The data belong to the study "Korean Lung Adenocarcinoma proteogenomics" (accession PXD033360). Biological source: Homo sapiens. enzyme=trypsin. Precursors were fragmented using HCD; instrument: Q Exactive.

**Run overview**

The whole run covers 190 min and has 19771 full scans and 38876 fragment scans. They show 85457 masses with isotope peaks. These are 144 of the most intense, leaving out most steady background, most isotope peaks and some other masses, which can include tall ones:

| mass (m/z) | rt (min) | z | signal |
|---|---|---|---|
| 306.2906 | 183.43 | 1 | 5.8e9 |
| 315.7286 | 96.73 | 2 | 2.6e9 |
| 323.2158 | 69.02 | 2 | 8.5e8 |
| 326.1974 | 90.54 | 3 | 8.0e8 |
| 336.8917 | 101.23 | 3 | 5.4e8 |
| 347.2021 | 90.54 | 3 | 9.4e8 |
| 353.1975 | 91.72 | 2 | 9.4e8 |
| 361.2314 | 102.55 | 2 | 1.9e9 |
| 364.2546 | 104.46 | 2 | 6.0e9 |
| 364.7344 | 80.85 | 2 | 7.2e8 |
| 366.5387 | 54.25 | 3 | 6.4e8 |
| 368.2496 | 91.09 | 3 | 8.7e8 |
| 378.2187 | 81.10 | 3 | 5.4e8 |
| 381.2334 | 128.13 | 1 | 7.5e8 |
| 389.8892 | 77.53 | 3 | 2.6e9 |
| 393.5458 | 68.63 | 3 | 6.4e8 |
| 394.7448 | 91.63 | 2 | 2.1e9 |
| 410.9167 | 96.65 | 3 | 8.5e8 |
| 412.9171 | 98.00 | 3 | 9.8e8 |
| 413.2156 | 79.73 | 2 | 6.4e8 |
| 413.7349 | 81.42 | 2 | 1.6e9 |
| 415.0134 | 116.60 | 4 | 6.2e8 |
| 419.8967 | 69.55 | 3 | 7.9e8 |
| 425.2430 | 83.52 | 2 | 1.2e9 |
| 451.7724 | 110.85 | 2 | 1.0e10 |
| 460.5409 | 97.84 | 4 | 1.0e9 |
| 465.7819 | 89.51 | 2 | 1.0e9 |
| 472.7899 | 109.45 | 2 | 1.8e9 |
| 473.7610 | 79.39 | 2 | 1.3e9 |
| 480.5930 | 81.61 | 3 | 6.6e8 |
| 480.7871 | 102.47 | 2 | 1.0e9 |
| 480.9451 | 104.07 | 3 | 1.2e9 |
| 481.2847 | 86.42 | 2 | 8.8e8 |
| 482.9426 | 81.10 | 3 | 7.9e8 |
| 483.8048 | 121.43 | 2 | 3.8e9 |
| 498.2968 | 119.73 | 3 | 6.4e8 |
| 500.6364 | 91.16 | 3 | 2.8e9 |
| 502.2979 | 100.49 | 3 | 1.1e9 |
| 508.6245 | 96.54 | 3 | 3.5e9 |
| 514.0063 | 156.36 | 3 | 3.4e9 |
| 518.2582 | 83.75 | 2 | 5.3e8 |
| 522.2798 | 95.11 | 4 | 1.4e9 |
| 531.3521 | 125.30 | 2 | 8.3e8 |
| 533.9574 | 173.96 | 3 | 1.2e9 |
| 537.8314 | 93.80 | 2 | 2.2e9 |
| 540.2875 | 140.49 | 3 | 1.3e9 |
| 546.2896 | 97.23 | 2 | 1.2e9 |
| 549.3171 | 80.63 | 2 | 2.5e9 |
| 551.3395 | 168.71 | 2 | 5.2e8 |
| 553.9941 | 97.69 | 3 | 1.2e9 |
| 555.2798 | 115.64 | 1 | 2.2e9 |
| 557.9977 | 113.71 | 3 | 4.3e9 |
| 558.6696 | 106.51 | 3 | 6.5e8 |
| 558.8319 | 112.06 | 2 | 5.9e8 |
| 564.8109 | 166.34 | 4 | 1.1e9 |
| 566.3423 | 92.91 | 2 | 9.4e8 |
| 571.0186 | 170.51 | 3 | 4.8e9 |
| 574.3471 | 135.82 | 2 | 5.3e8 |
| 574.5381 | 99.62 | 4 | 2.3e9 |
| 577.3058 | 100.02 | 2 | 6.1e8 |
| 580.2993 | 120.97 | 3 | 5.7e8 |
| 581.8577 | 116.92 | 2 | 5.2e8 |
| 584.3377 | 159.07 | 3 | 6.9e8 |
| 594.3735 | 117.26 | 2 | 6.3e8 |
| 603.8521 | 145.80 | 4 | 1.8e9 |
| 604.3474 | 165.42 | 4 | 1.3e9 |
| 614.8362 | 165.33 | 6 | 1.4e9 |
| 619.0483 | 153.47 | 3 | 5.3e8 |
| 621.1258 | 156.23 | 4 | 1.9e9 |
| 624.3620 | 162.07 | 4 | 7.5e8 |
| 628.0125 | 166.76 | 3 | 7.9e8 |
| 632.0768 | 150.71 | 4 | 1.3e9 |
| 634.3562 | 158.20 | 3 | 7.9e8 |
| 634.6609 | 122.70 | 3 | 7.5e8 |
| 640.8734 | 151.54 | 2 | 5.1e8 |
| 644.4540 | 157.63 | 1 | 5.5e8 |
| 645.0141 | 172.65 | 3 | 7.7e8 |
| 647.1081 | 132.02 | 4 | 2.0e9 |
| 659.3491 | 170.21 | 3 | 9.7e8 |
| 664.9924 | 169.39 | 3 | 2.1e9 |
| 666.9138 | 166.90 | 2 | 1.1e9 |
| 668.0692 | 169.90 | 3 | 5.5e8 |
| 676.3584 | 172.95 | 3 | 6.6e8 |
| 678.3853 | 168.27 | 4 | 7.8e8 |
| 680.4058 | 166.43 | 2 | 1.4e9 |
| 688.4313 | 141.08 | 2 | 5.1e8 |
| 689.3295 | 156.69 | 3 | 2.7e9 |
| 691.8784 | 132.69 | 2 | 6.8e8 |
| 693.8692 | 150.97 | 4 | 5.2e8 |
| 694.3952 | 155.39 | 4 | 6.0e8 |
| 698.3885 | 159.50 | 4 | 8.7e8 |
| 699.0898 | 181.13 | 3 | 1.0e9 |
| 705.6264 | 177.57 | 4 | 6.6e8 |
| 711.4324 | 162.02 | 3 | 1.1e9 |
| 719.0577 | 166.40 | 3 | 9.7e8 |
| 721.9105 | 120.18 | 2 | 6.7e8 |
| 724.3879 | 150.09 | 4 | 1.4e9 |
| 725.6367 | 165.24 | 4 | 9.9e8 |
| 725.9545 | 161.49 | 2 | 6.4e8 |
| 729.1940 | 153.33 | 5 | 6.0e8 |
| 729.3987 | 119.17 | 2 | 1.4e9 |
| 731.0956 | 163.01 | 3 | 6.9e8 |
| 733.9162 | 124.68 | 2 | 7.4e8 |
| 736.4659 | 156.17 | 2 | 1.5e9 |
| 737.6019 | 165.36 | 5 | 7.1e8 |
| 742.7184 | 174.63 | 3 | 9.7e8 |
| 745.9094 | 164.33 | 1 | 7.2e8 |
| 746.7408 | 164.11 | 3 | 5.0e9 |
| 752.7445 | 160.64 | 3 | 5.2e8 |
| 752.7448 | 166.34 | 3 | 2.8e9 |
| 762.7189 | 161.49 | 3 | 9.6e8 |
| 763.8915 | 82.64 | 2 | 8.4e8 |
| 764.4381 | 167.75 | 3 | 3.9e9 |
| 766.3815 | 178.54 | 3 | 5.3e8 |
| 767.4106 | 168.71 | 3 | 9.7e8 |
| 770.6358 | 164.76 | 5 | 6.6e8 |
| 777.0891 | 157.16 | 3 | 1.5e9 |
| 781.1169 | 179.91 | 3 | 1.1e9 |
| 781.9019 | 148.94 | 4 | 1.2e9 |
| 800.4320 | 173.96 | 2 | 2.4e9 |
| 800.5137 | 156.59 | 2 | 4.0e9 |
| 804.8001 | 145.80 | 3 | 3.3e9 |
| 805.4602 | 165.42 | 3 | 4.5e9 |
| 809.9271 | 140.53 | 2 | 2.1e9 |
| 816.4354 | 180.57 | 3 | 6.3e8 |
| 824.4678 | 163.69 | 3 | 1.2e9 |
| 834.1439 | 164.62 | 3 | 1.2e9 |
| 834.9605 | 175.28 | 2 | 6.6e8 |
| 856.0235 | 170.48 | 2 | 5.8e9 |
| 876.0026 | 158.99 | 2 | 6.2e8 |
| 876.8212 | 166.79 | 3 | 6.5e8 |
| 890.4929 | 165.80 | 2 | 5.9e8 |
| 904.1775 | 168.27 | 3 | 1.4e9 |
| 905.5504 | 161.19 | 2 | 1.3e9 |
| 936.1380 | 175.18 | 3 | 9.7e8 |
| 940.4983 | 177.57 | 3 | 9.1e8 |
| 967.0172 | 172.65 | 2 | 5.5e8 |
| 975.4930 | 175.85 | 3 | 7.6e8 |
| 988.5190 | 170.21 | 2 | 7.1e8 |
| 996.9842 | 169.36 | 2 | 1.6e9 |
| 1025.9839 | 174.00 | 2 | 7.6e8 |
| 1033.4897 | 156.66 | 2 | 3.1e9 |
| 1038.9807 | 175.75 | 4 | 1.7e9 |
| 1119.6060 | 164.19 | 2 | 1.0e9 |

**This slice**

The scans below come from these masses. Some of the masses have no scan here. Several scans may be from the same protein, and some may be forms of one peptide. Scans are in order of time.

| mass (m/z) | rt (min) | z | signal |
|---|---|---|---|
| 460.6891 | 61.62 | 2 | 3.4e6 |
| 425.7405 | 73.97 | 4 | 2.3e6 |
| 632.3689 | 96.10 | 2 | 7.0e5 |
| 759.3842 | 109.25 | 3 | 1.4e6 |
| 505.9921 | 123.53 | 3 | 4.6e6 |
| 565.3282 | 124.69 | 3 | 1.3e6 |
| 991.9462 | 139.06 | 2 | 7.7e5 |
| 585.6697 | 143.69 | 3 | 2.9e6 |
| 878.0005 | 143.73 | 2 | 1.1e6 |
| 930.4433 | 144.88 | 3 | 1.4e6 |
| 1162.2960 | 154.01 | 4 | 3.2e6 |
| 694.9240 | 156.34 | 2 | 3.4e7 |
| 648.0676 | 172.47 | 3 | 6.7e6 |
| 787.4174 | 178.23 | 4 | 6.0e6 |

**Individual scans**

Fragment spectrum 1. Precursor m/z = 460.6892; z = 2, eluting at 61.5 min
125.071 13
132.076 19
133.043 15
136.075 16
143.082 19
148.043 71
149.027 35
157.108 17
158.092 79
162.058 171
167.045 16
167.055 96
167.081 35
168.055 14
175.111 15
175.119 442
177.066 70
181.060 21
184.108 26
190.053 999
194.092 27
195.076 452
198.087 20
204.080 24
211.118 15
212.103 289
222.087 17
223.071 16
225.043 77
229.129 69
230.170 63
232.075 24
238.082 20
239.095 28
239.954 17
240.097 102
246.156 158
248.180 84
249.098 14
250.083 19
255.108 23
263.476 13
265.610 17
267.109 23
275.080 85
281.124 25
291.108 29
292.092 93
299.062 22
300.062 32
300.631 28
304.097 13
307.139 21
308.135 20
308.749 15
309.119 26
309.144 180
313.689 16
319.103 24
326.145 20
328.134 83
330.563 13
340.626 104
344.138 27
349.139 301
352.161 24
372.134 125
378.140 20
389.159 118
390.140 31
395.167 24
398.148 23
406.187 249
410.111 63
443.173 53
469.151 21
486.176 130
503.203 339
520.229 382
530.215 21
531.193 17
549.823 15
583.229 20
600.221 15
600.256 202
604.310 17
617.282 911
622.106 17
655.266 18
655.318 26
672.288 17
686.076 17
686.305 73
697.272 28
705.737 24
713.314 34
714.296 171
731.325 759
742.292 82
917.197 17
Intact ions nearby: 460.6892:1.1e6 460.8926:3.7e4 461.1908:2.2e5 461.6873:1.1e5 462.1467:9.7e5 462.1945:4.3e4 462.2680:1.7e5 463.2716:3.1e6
Plausible peptides:
1. [+42.0106]-M[+15.9949]NPNC[+57.0215]AR (almost certain)
Matched peaks:
- imm C(cam), 133.043
- y1-H2O, 157.108
- y1-NH3, 158.092
- a1, 162.058
- y1, 175.119
- int. NP-CO, 184.108
- b1, 190.053
- int. C[+57.0215]A-CO, 204.080
- int. NP, 212.103
- y2-NH3, 229.129
- int. C[+57.0215]A, 232.075
- b2-CH4SO, 240.097
- y2, 246.156
- int. NC[+57.0215], 275.080
- y5-NH3^2+, 300.631
- b2, 304.097
- y5^2+, 309.144
- int. NPN, 326.145
- int. PNC[+57.0215], 372.134
- y3-NH3, 389.159
- y3, 406.187
- int. PNC[+57.0215]A, 443.173
- int. NPNC[+57.0215], 486.176
- y4-NH3, 503.203
- y4, 520.229
- y5-NH3, 600.256
- y5, 617.282
- y6-NH3, 714.296
- y6, 731.325

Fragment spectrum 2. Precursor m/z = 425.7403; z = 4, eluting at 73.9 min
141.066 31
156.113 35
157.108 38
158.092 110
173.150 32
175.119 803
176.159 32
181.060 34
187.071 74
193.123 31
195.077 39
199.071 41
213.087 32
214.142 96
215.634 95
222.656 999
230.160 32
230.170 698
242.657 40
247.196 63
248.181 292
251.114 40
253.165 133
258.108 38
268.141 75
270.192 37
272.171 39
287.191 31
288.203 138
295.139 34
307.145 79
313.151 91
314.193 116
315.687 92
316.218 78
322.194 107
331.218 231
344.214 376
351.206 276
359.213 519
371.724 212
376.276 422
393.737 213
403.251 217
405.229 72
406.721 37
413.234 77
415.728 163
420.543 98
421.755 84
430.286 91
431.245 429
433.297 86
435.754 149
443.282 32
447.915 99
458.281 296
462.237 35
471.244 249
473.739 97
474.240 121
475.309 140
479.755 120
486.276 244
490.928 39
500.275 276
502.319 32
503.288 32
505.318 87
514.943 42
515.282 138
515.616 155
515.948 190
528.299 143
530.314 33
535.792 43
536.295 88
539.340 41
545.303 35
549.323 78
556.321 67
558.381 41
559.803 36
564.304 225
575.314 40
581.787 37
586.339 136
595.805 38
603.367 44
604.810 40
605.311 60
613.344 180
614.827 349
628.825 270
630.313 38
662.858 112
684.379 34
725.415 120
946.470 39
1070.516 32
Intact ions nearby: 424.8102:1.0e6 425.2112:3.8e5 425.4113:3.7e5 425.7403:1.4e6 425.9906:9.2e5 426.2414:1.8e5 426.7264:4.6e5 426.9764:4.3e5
Plausible peptides:
1. [+229.1629]-EVQRQEAGELRR (almost certain)
Matched peaks:
- y1-H2O, 157.108
- y1-NH3, 158.092
- y1, 175.119
- int. GE, 187.071
- y3-NH3^2+, 214.142
- y3^2+, 222.656
- intact tag, 230.170
- int. QE, 258.108
- int. LR, 270.192
- y2-NH3, 314.193
- y5^2+, 315.687
- y2, 331.218
- y6^2+, 351.206
- b1, 359.213
- b4^2+, 371.724
- y7-H2O^2+, 406.721
- y7^2+, 415.728
- a2, 430.286
- b5^2+, 435.754
- y11^3+, 447.915
- b2, 458.281
- y8-NH3^2+, 471.244
- y8^2+, 479.755
- b6^2+, 500.275
- b7^2+, 535.792
- y4-NH3, 556.321
- b8^2+, 564.304
- b3, 586.339
- y5-NH3, 613.344
- b9^2+, 628.825
- y11-NH3^2+, 662.858
- y6-NH3, 684.379
- b4-NH3, 725.415

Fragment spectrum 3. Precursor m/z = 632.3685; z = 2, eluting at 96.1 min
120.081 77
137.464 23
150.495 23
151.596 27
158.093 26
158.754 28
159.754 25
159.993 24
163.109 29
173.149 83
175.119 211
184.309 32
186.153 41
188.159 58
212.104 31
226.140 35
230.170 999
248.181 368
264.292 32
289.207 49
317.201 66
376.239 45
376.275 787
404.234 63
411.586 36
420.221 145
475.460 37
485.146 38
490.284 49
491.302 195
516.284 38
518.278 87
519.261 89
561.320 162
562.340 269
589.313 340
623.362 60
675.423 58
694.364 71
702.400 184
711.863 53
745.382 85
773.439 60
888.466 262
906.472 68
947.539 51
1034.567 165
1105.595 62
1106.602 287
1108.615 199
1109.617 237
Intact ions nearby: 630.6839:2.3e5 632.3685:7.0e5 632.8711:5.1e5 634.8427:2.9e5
Plausible peptides:
1. [+229.1629]-SSNAIADK[+229.1629] (almost certain)
Matched peaks:
- intact tag, 230.170
- a1, 289.207
- b1, 317.201
- a2, 376.239
- y1, 376.275
- b2, 404.234
- a3, 490.284
- y2, 491.302
- b3, 518.278
- a4, 561.320
- y3, 562.340
- b4, 589.313
- precursor-H2O^2+, 623.362
- y4, 675.423
- b5, 702.400
- b6, 773.439
- b7, 888.466
- y7, 947.539

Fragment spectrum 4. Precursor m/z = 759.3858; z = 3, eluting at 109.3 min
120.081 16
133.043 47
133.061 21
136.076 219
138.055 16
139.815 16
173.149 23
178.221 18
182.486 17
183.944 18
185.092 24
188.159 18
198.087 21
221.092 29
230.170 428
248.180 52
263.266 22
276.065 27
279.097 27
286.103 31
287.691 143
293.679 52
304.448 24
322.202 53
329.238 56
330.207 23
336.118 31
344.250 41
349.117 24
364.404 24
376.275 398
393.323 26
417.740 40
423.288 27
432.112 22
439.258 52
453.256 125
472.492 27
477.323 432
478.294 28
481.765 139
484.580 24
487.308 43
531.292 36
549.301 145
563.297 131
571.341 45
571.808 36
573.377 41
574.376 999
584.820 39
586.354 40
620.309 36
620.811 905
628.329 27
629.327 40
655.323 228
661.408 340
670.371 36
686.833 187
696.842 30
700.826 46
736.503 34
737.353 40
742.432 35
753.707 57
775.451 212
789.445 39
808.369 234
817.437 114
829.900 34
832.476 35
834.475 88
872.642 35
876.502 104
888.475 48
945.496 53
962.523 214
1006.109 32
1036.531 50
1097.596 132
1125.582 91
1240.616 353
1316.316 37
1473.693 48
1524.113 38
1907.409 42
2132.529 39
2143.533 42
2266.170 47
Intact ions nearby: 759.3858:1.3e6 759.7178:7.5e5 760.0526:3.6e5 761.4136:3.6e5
Plausible peptides:
1. [+229.1629]-RAETFAGYDC[+57.0215]TNSPTK[+229.1629] (almost certain)
Matched peaks:
- imm F, 120.081
- imm C(cam), 133.043
- imm Y, 136.076
- int. SP, 185.092
- int. GY, 221.092
- intact tag, 230.170
- int. DC[+57.0215], 276.065
- int. YD, 279.097
- y3^2+, 287.691
- b3^2+, 293.679
- y4-H2O^2+, 322.202
- int. GYD, 336.118
- y1, 376.275
- b5^2+, 417.740
- b6^2+, 453.256
- y2, 477.323
- b7^2+, 481.765
- b8^2+, 563.297
- y3, 574.376
- b3, 586.354
- b9^2+, 620.811
- y4, 661.408
- b4-NH3, 670.371
- b10^2+, 700.826
- precursor-NH3^3+, 753.707
- y5, 775.451
- b12^2+, 808.369
- b5-NH3, 817.437
- b5, 834.475
- y6, 876.502
- b6-NH3, 888.475
- b7-NH3, 945.496
- b7, 962.523
- y7, 1036.531
- a8, 1097.596
- b8, 1125.582
- b9, 1240.616

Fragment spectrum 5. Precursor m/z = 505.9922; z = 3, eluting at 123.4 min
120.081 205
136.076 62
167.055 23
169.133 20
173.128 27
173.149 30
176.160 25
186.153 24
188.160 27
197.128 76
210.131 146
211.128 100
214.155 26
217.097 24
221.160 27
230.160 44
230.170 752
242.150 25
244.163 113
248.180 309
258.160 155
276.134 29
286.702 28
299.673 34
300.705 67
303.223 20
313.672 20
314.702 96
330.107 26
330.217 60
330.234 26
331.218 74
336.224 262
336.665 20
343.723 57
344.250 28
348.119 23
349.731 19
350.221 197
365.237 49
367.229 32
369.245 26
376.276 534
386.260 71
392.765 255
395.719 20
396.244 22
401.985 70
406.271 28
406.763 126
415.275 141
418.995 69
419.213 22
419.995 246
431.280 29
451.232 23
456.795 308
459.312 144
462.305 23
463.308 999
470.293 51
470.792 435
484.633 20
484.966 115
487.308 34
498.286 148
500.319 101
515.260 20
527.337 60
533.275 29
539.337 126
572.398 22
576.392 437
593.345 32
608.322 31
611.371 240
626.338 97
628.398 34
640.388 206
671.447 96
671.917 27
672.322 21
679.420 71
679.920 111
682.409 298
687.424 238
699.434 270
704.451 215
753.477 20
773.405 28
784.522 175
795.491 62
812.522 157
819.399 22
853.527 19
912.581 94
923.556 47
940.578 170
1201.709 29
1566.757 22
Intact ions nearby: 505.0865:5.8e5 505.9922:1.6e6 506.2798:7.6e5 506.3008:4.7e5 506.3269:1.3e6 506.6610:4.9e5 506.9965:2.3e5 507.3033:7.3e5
Plausible peptides:
1. [+229.1629]-RELAIQISK[+229.1629] (almost certain)
Matched peaks:
- int. IQ-CO, 214.155
- intact tag, 230.170
- int. IQ, 242.150
- b2^2+, 258.160
- b3^2+, 314.702
- y4-H2O^2+, 343.723
- b4^2+, 350.221
- y1, 376.276
- b5^2+, 406.763
- y2, 463.308
- b6^2+, 470.792
- b2-NH3, 498.286
- precursor-NH3^3+, 500.319
- b7^2+, 527.337
- y3, 576.392
- b3-NH3, 611.371
- b3, 628.398
- b4-NH3, 682.409
- y4-NH3, 687.424
- b4, 699.434
- y4, 704.451
- a5, 784.522
- b5-NH3, 795.491
- b5, 812.522
- a6, 912.581
- b6-NH3, 923.556
- b6, 940.578

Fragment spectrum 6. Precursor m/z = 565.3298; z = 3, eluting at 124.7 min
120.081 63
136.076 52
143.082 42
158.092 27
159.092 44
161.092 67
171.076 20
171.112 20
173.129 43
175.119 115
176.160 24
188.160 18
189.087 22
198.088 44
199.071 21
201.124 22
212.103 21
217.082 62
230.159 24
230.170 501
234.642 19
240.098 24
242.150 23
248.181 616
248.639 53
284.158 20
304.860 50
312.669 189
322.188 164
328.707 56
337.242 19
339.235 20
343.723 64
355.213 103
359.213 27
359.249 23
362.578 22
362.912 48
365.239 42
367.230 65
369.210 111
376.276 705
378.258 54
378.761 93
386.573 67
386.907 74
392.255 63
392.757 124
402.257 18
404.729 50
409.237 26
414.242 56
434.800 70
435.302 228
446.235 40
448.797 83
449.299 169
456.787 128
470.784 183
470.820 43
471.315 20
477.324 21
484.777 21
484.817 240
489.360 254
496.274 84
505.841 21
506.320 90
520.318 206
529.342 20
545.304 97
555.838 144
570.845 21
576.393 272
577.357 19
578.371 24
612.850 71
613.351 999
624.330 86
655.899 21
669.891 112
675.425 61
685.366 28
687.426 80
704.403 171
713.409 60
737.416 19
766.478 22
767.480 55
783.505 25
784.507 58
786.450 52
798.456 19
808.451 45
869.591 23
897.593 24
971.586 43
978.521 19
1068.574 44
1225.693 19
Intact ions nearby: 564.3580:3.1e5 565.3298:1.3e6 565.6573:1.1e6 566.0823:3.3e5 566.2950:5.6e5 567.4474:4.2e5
Plausible peptides:
1. [+229.1629]-EHAGLAVQLVAAER at M+1 (more likely than not)
Matched peaks:
- y1-NH3, 158.092
- y1, 175.119
- intact tag, 230.170
- b2^2+, 248.639
- b3^2+, 284.158
- b4^2+, 312.669
- b1, 359.213
- b5^2+, 369.210
- b6^2+, 404.729
- y4, 446.235
- b2, 496.274
- y5, 545.304
- b4, 624.330
- b5, 737.416
- y7, 786.450
- b6, 808.451

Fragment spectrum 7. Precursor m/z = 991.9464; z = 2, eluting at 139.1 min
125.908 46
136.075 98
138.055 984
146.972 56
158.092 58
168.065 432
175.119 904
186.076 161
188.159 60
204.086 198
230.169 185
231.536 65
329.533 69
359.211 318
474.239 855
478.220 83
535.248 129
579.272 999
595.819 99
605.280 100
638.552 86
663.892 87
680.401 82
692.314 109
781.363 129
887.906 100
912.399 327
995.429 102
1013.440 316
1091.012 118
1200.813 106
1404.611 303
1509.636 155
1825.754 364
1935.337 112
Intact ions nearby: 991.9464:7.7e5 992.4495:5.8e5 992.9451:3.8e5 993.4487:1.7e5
Plausible peptides:
1. [+229.1629]-EDMSGYTIYDTSTDR (almost certain)
Matched peaks:
- imm Y, 136.075
- y1-NH3, 158.092
- y1, 175.119
- intact tag, 230.169
- b1, 359.211
- b2, 474.239
- y4, 478.220
- y5, 579.272
- b3, 605.280
- b4, 692.314
- b6, 912.399
- b7-H2O, 995.429
- b7, 1013.440
- b10, 1404.611
- y13, 1509.636

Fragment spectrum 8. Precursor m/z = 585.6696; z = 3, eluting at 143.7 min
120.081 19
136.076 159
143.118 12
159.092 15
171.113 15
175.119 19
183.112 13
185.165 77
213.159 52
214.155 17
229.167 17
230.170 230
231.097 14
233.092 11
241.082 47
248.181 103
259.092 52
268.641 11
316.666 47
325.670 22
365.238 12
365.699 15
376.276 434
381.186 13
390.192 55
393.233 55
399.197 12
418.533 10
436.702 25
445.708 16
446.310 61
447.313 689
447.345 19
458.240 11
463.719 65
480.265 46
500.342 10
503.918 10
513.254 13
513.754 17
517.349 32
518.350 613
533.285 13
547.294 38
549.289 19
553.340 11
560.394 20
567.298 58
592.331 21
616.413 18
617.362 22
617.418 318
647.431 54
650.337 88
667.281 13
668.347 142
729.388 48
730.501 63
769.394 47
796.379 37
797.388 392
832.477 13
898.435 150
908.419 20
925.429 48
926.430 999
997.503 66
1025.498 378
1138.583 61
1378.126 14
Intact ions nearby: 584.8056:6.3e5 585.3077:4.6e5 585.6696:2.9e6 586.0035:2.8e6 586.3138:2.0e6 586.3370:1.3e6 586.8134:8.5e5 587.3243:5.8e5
Plausible peptides:
1. [+229.1629]-YSSTEEVLVAAK[+229.1629] (almost certain)
Matched peaks:
- imm Y, 136.076
- int. VA-CO, 143.118
- int. VA, 171.113
- int. VL-CO, 185.165
- int. VL, 213.159
- intact tag, 230.170
- int. TE, 231.097
- int. EE-H2O, 241.082
- int. EE, 259.092
- a1, 365.238
- y1, 376.276
- b1, 393.233
- y2, 447.313
- b2, 480.265
- y3-H2O, 500.342
- y3, 518.350
- b3-H2O, 549.289
- b3, 567.298
- y4, 617.418
- b4-H2O, 650.337
- b4, 668.347
- y5, 730.501
- a5, 769.394
- b5, 797.388
- a6, 898.435
- b6-H2O, 908.419
- b6, 926.430
- a7, 997.503
- b7, 1025.498
- b8, 1138.583

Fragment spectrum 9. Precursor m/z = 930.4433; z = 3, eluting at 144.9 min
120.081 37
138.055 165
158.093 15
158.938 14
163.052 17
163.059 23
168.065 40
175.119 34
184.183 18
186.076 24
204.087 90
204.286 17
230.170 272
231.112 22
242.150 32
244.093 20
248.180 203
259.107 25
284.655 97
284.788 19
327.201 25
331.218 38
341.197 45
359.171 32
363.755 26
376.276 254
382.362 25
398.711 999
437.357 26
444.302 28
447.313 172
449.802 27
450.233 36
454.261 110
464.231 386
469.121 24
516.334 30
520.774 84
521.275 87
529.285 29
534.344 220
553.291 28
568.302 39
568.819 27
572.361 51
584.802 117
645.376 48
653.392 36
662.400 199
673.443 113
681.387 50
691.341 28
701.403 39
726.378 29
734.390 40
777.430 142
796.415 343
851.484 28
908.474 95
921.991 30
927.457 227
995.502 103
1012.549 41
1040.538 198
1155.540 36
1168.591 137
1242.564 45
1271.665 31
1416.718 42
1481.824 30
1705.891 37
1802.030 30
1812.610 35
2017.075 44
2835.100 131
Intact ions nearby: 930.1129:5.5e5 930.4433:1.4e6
Plausible peptides: no confident match

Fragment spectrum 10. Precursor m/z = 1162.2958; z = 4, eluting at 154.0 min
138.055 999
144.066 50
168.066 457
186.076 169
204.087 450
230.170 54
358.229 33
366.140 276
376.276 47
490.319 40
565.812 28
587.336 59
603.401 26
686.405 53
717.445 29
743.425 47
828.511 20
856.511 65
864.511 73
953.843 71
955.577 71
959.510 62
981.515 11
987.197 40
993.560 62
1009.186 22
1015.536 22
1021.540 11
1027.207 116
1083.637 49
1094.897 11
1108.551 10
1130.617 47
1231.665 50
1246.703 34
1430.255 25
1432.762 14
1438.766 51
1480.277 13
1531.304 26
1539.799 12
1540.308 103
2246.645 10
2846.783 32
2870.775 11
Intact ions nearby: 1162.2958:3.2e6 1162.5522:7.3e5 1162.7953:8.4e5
Plausible peptides:
1. [+229.1629]-QTQVGIVQYGENVTHEFNLNK[+229.1629] with an N-glycan of about 1769 Da, composition not settled, taking the precursor as the M+1 isotope peak (highly likely)
Matched peaks:
- HexNAc fragment, 138.055
- HexNAc fragment, 144.066
- HexNAc-2H2O, 168.066
- HexNAc-H2O, 186.076
- HexNAc, 204.087
- intact tag, 230.170
- b1, 358.229
- HexHexNAc, 366.140
- y1, 376.276
- y2, 490.319
- y7^2+, 565.812
- b3, 587.336
- y3, 603.401
- b4, 686.405
- y4, 717.445
- b5, 743.425
- a6, 828.511
- b6, 856.511
- y5, 864.511
- b7, 955.577
- Y0^3+, 959.510
- y6, 993.560
- Y1^3+, 1027.207
- b8, 1083.637
- Y2^3+, 1094.897
- y7, 1130.617
- y8, 1231.665
- b9, 1246.703
- b11, 1432.762
- Y0^2+, 1438.766
- Y1^2+, 1540.308

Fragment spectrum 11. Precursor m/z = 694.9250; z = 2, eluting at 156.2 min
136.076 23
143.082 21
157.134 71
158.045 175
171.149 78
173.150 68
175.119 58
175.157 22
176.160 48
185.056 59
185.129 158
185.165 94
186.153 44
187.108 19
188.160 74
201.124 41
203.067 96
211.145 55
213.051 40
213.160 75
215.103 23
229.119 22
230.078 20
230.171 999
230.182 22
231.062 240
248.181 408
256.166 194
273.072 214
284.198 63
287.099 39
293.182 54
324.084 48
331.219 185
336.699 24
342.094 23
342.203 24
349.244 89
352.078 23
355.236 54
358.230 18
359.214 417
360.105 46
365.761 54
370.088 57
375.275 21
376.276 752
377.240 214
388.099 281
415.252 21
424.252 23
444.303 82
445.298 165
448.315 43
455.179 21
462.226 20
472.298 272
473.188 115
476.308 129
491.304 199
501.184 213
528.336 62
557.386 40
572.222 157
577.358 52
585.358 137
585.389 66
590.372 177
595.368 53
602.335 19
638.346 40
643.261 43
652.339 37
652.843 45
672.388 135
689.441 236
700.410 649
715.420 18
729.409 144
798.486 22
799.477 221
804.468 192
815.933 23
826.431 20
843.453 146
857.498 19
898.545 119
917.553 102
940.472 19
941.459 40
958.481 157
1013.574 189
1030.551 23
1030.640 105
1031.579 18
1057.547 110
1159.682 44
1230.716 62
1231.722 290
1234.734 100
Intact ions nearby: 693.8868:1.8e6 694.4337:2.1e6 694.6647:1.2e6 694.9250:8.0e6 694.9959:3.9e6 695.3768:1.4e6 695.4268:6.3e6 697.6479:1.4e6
Plausible peptides:
1. [+229.1629]-ELLDVVDK[+229.1629] (almost certain)
Matched peaks:
- intact tag, 230.171
- a1, 331.219
- int. LLD, 342.203
- b1, 359.214
- y1, 376.276
- a2, 444.303
- b2, 472.298
- y2, 491.304
- a3, 557.386
- y3, 590.372
- y4, 689.441
- b4, 700.410
- b5, 799.477
- y5, 804.468
- b6, 898.545
- y6, 917.553
- b7, 1013.574
- y7, 1030.640

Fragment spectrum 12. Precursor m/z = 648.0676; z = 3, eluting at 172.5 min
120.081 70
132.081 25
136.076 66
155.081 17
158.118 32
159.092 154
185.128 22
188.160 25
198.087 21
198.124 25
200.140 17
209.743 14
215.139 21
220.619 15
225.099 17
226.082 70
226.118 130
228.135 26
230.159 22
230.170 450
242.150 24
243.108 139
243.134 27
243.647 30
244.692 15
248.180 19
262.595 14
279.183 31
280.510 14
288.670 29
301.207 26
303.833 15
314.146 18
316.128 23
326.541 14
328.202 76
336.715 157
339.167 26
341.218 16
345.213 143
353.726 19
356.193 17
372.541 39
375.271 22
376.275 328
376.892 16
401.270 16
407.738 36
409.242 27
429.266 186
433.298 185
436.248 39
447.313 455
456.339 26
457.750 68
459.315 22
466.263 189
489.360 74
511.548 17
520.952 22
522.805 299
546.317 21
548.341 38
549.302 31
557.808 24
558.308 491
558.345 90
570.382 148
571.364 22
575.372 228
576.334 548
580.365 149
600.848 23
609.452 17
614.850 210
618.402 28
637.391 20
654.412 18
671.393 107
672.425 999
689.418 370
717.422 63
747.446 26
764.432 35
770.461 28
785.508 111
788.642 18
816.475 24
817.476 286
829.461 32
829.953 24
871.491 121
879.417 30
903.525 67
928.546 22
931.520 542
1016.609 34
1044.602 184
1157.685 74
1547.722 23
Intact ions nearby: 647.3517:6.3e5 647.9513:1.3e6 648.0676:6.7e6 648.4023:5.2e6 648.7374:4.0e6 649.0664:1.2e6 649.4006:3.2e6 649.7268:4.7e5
Plausible peptides:
1. [+229.1629]-AQFLQNLLLPQAK[+229.1629] (almost certain)
Matched peaks:
- imm F, 120.081
- int. PQ-CO, 198.124
- int. NL-CO, 200.140
- int. PQ, 226.118
- int. NL, 228.135
- intact tag, 230.170
- int. LQ, 242.150
- int. QN, 243.108
- b1, 301.207
- y4-NH3^2+, 328.202
- y4^2+, 336.715
- int. NLL, 341.218
- int. LQN, 356.193
- y1, 376.275
- a2, 401.270
- b2, 429.266
- y2, 447.313
- a3, 548.341
- y3-NH3, 558.345
- y3, 575.372
- b3, 576.334
- y4-H2O, 654.412
- y4, 672.425
- b4, 689.418
- y5, 785.508
- b5, 817.476
- a6, 903.525
- b6, 931.520
- a7, 1016.609
- b7, 1044.602
- b8, 1157.685

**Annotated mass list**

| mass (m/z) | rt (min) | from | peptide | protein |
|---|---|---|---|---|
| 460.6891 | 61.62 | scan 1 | [+42.0106]-M[+15.9949]NPNC[+57.0215]AR | LASP1 |
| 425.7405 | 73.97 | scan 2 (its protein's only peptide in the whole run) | [+229.1629]-EVQRQEAGELRR | CROCC (rests on one peptide) |
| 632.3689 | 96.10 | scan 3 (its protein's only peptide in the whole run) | [+229.1629]-SSNAIADK[+229.1629] | MARF1 (rests on one peptide) |
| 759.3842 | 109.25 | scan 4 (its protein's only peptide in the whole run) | [+229.1629]-RAETFAGYDC[+57.0215]TNSPTK[+229.1629] | ARHGEF18 (rests on one peptide) |
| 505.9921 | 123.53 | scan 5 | [+229.1629]-RELAIQISK[+229.1629] | ITGA1 |
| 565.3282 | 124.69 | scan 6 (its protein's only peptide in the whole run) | [+229.1629]-EHAGLAVQLVAAER at M+1 (uncertain) | CROCC, if the peptide is right (rests on one peptide) |
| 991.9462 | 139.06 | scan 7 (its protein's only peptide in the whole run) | [+229.1629]-EDMSGYTIYDTSTDR | ISG20 (rests on one peptide) |
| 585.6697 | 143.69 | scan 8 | [+229.1629]-YSSTEEVLVAAK[+229.1629] | ITGA1 |
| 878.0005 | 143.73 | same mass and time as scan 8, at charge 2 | [+229.1629]-YSSTEEVLVAAK[+229.1629] | ITGA1 |
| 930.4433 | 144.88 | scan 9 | unlabelled | - |
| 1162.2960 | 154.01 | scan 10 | [+229.1629]-QTQVGIVQYGENVTHEFNLNK[+229.1629] with an N-glycan of about 1769 Da, composition not settled, taking the precursor as the M+1 isotope peak | ITGA1 |
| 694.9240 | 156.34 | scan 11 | [+229.1629]-ELLDVVDK[+229.1629] | DDX60 (or a close relative) |
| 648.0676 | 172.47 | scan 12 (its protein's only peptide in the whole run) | [+229.1629]-AQFLQNLLLPQAK[+229.1629] | HAUS5 (rests on one peptide) |
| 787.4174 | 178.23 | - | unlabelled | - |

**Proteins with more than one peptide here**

- Scans 5, 8 and 10: 3 peptides of Integrin alpha-1 (ITGA1, P56199). These scans cover residues 206-238 and 1125-1133 of its 1179 residues.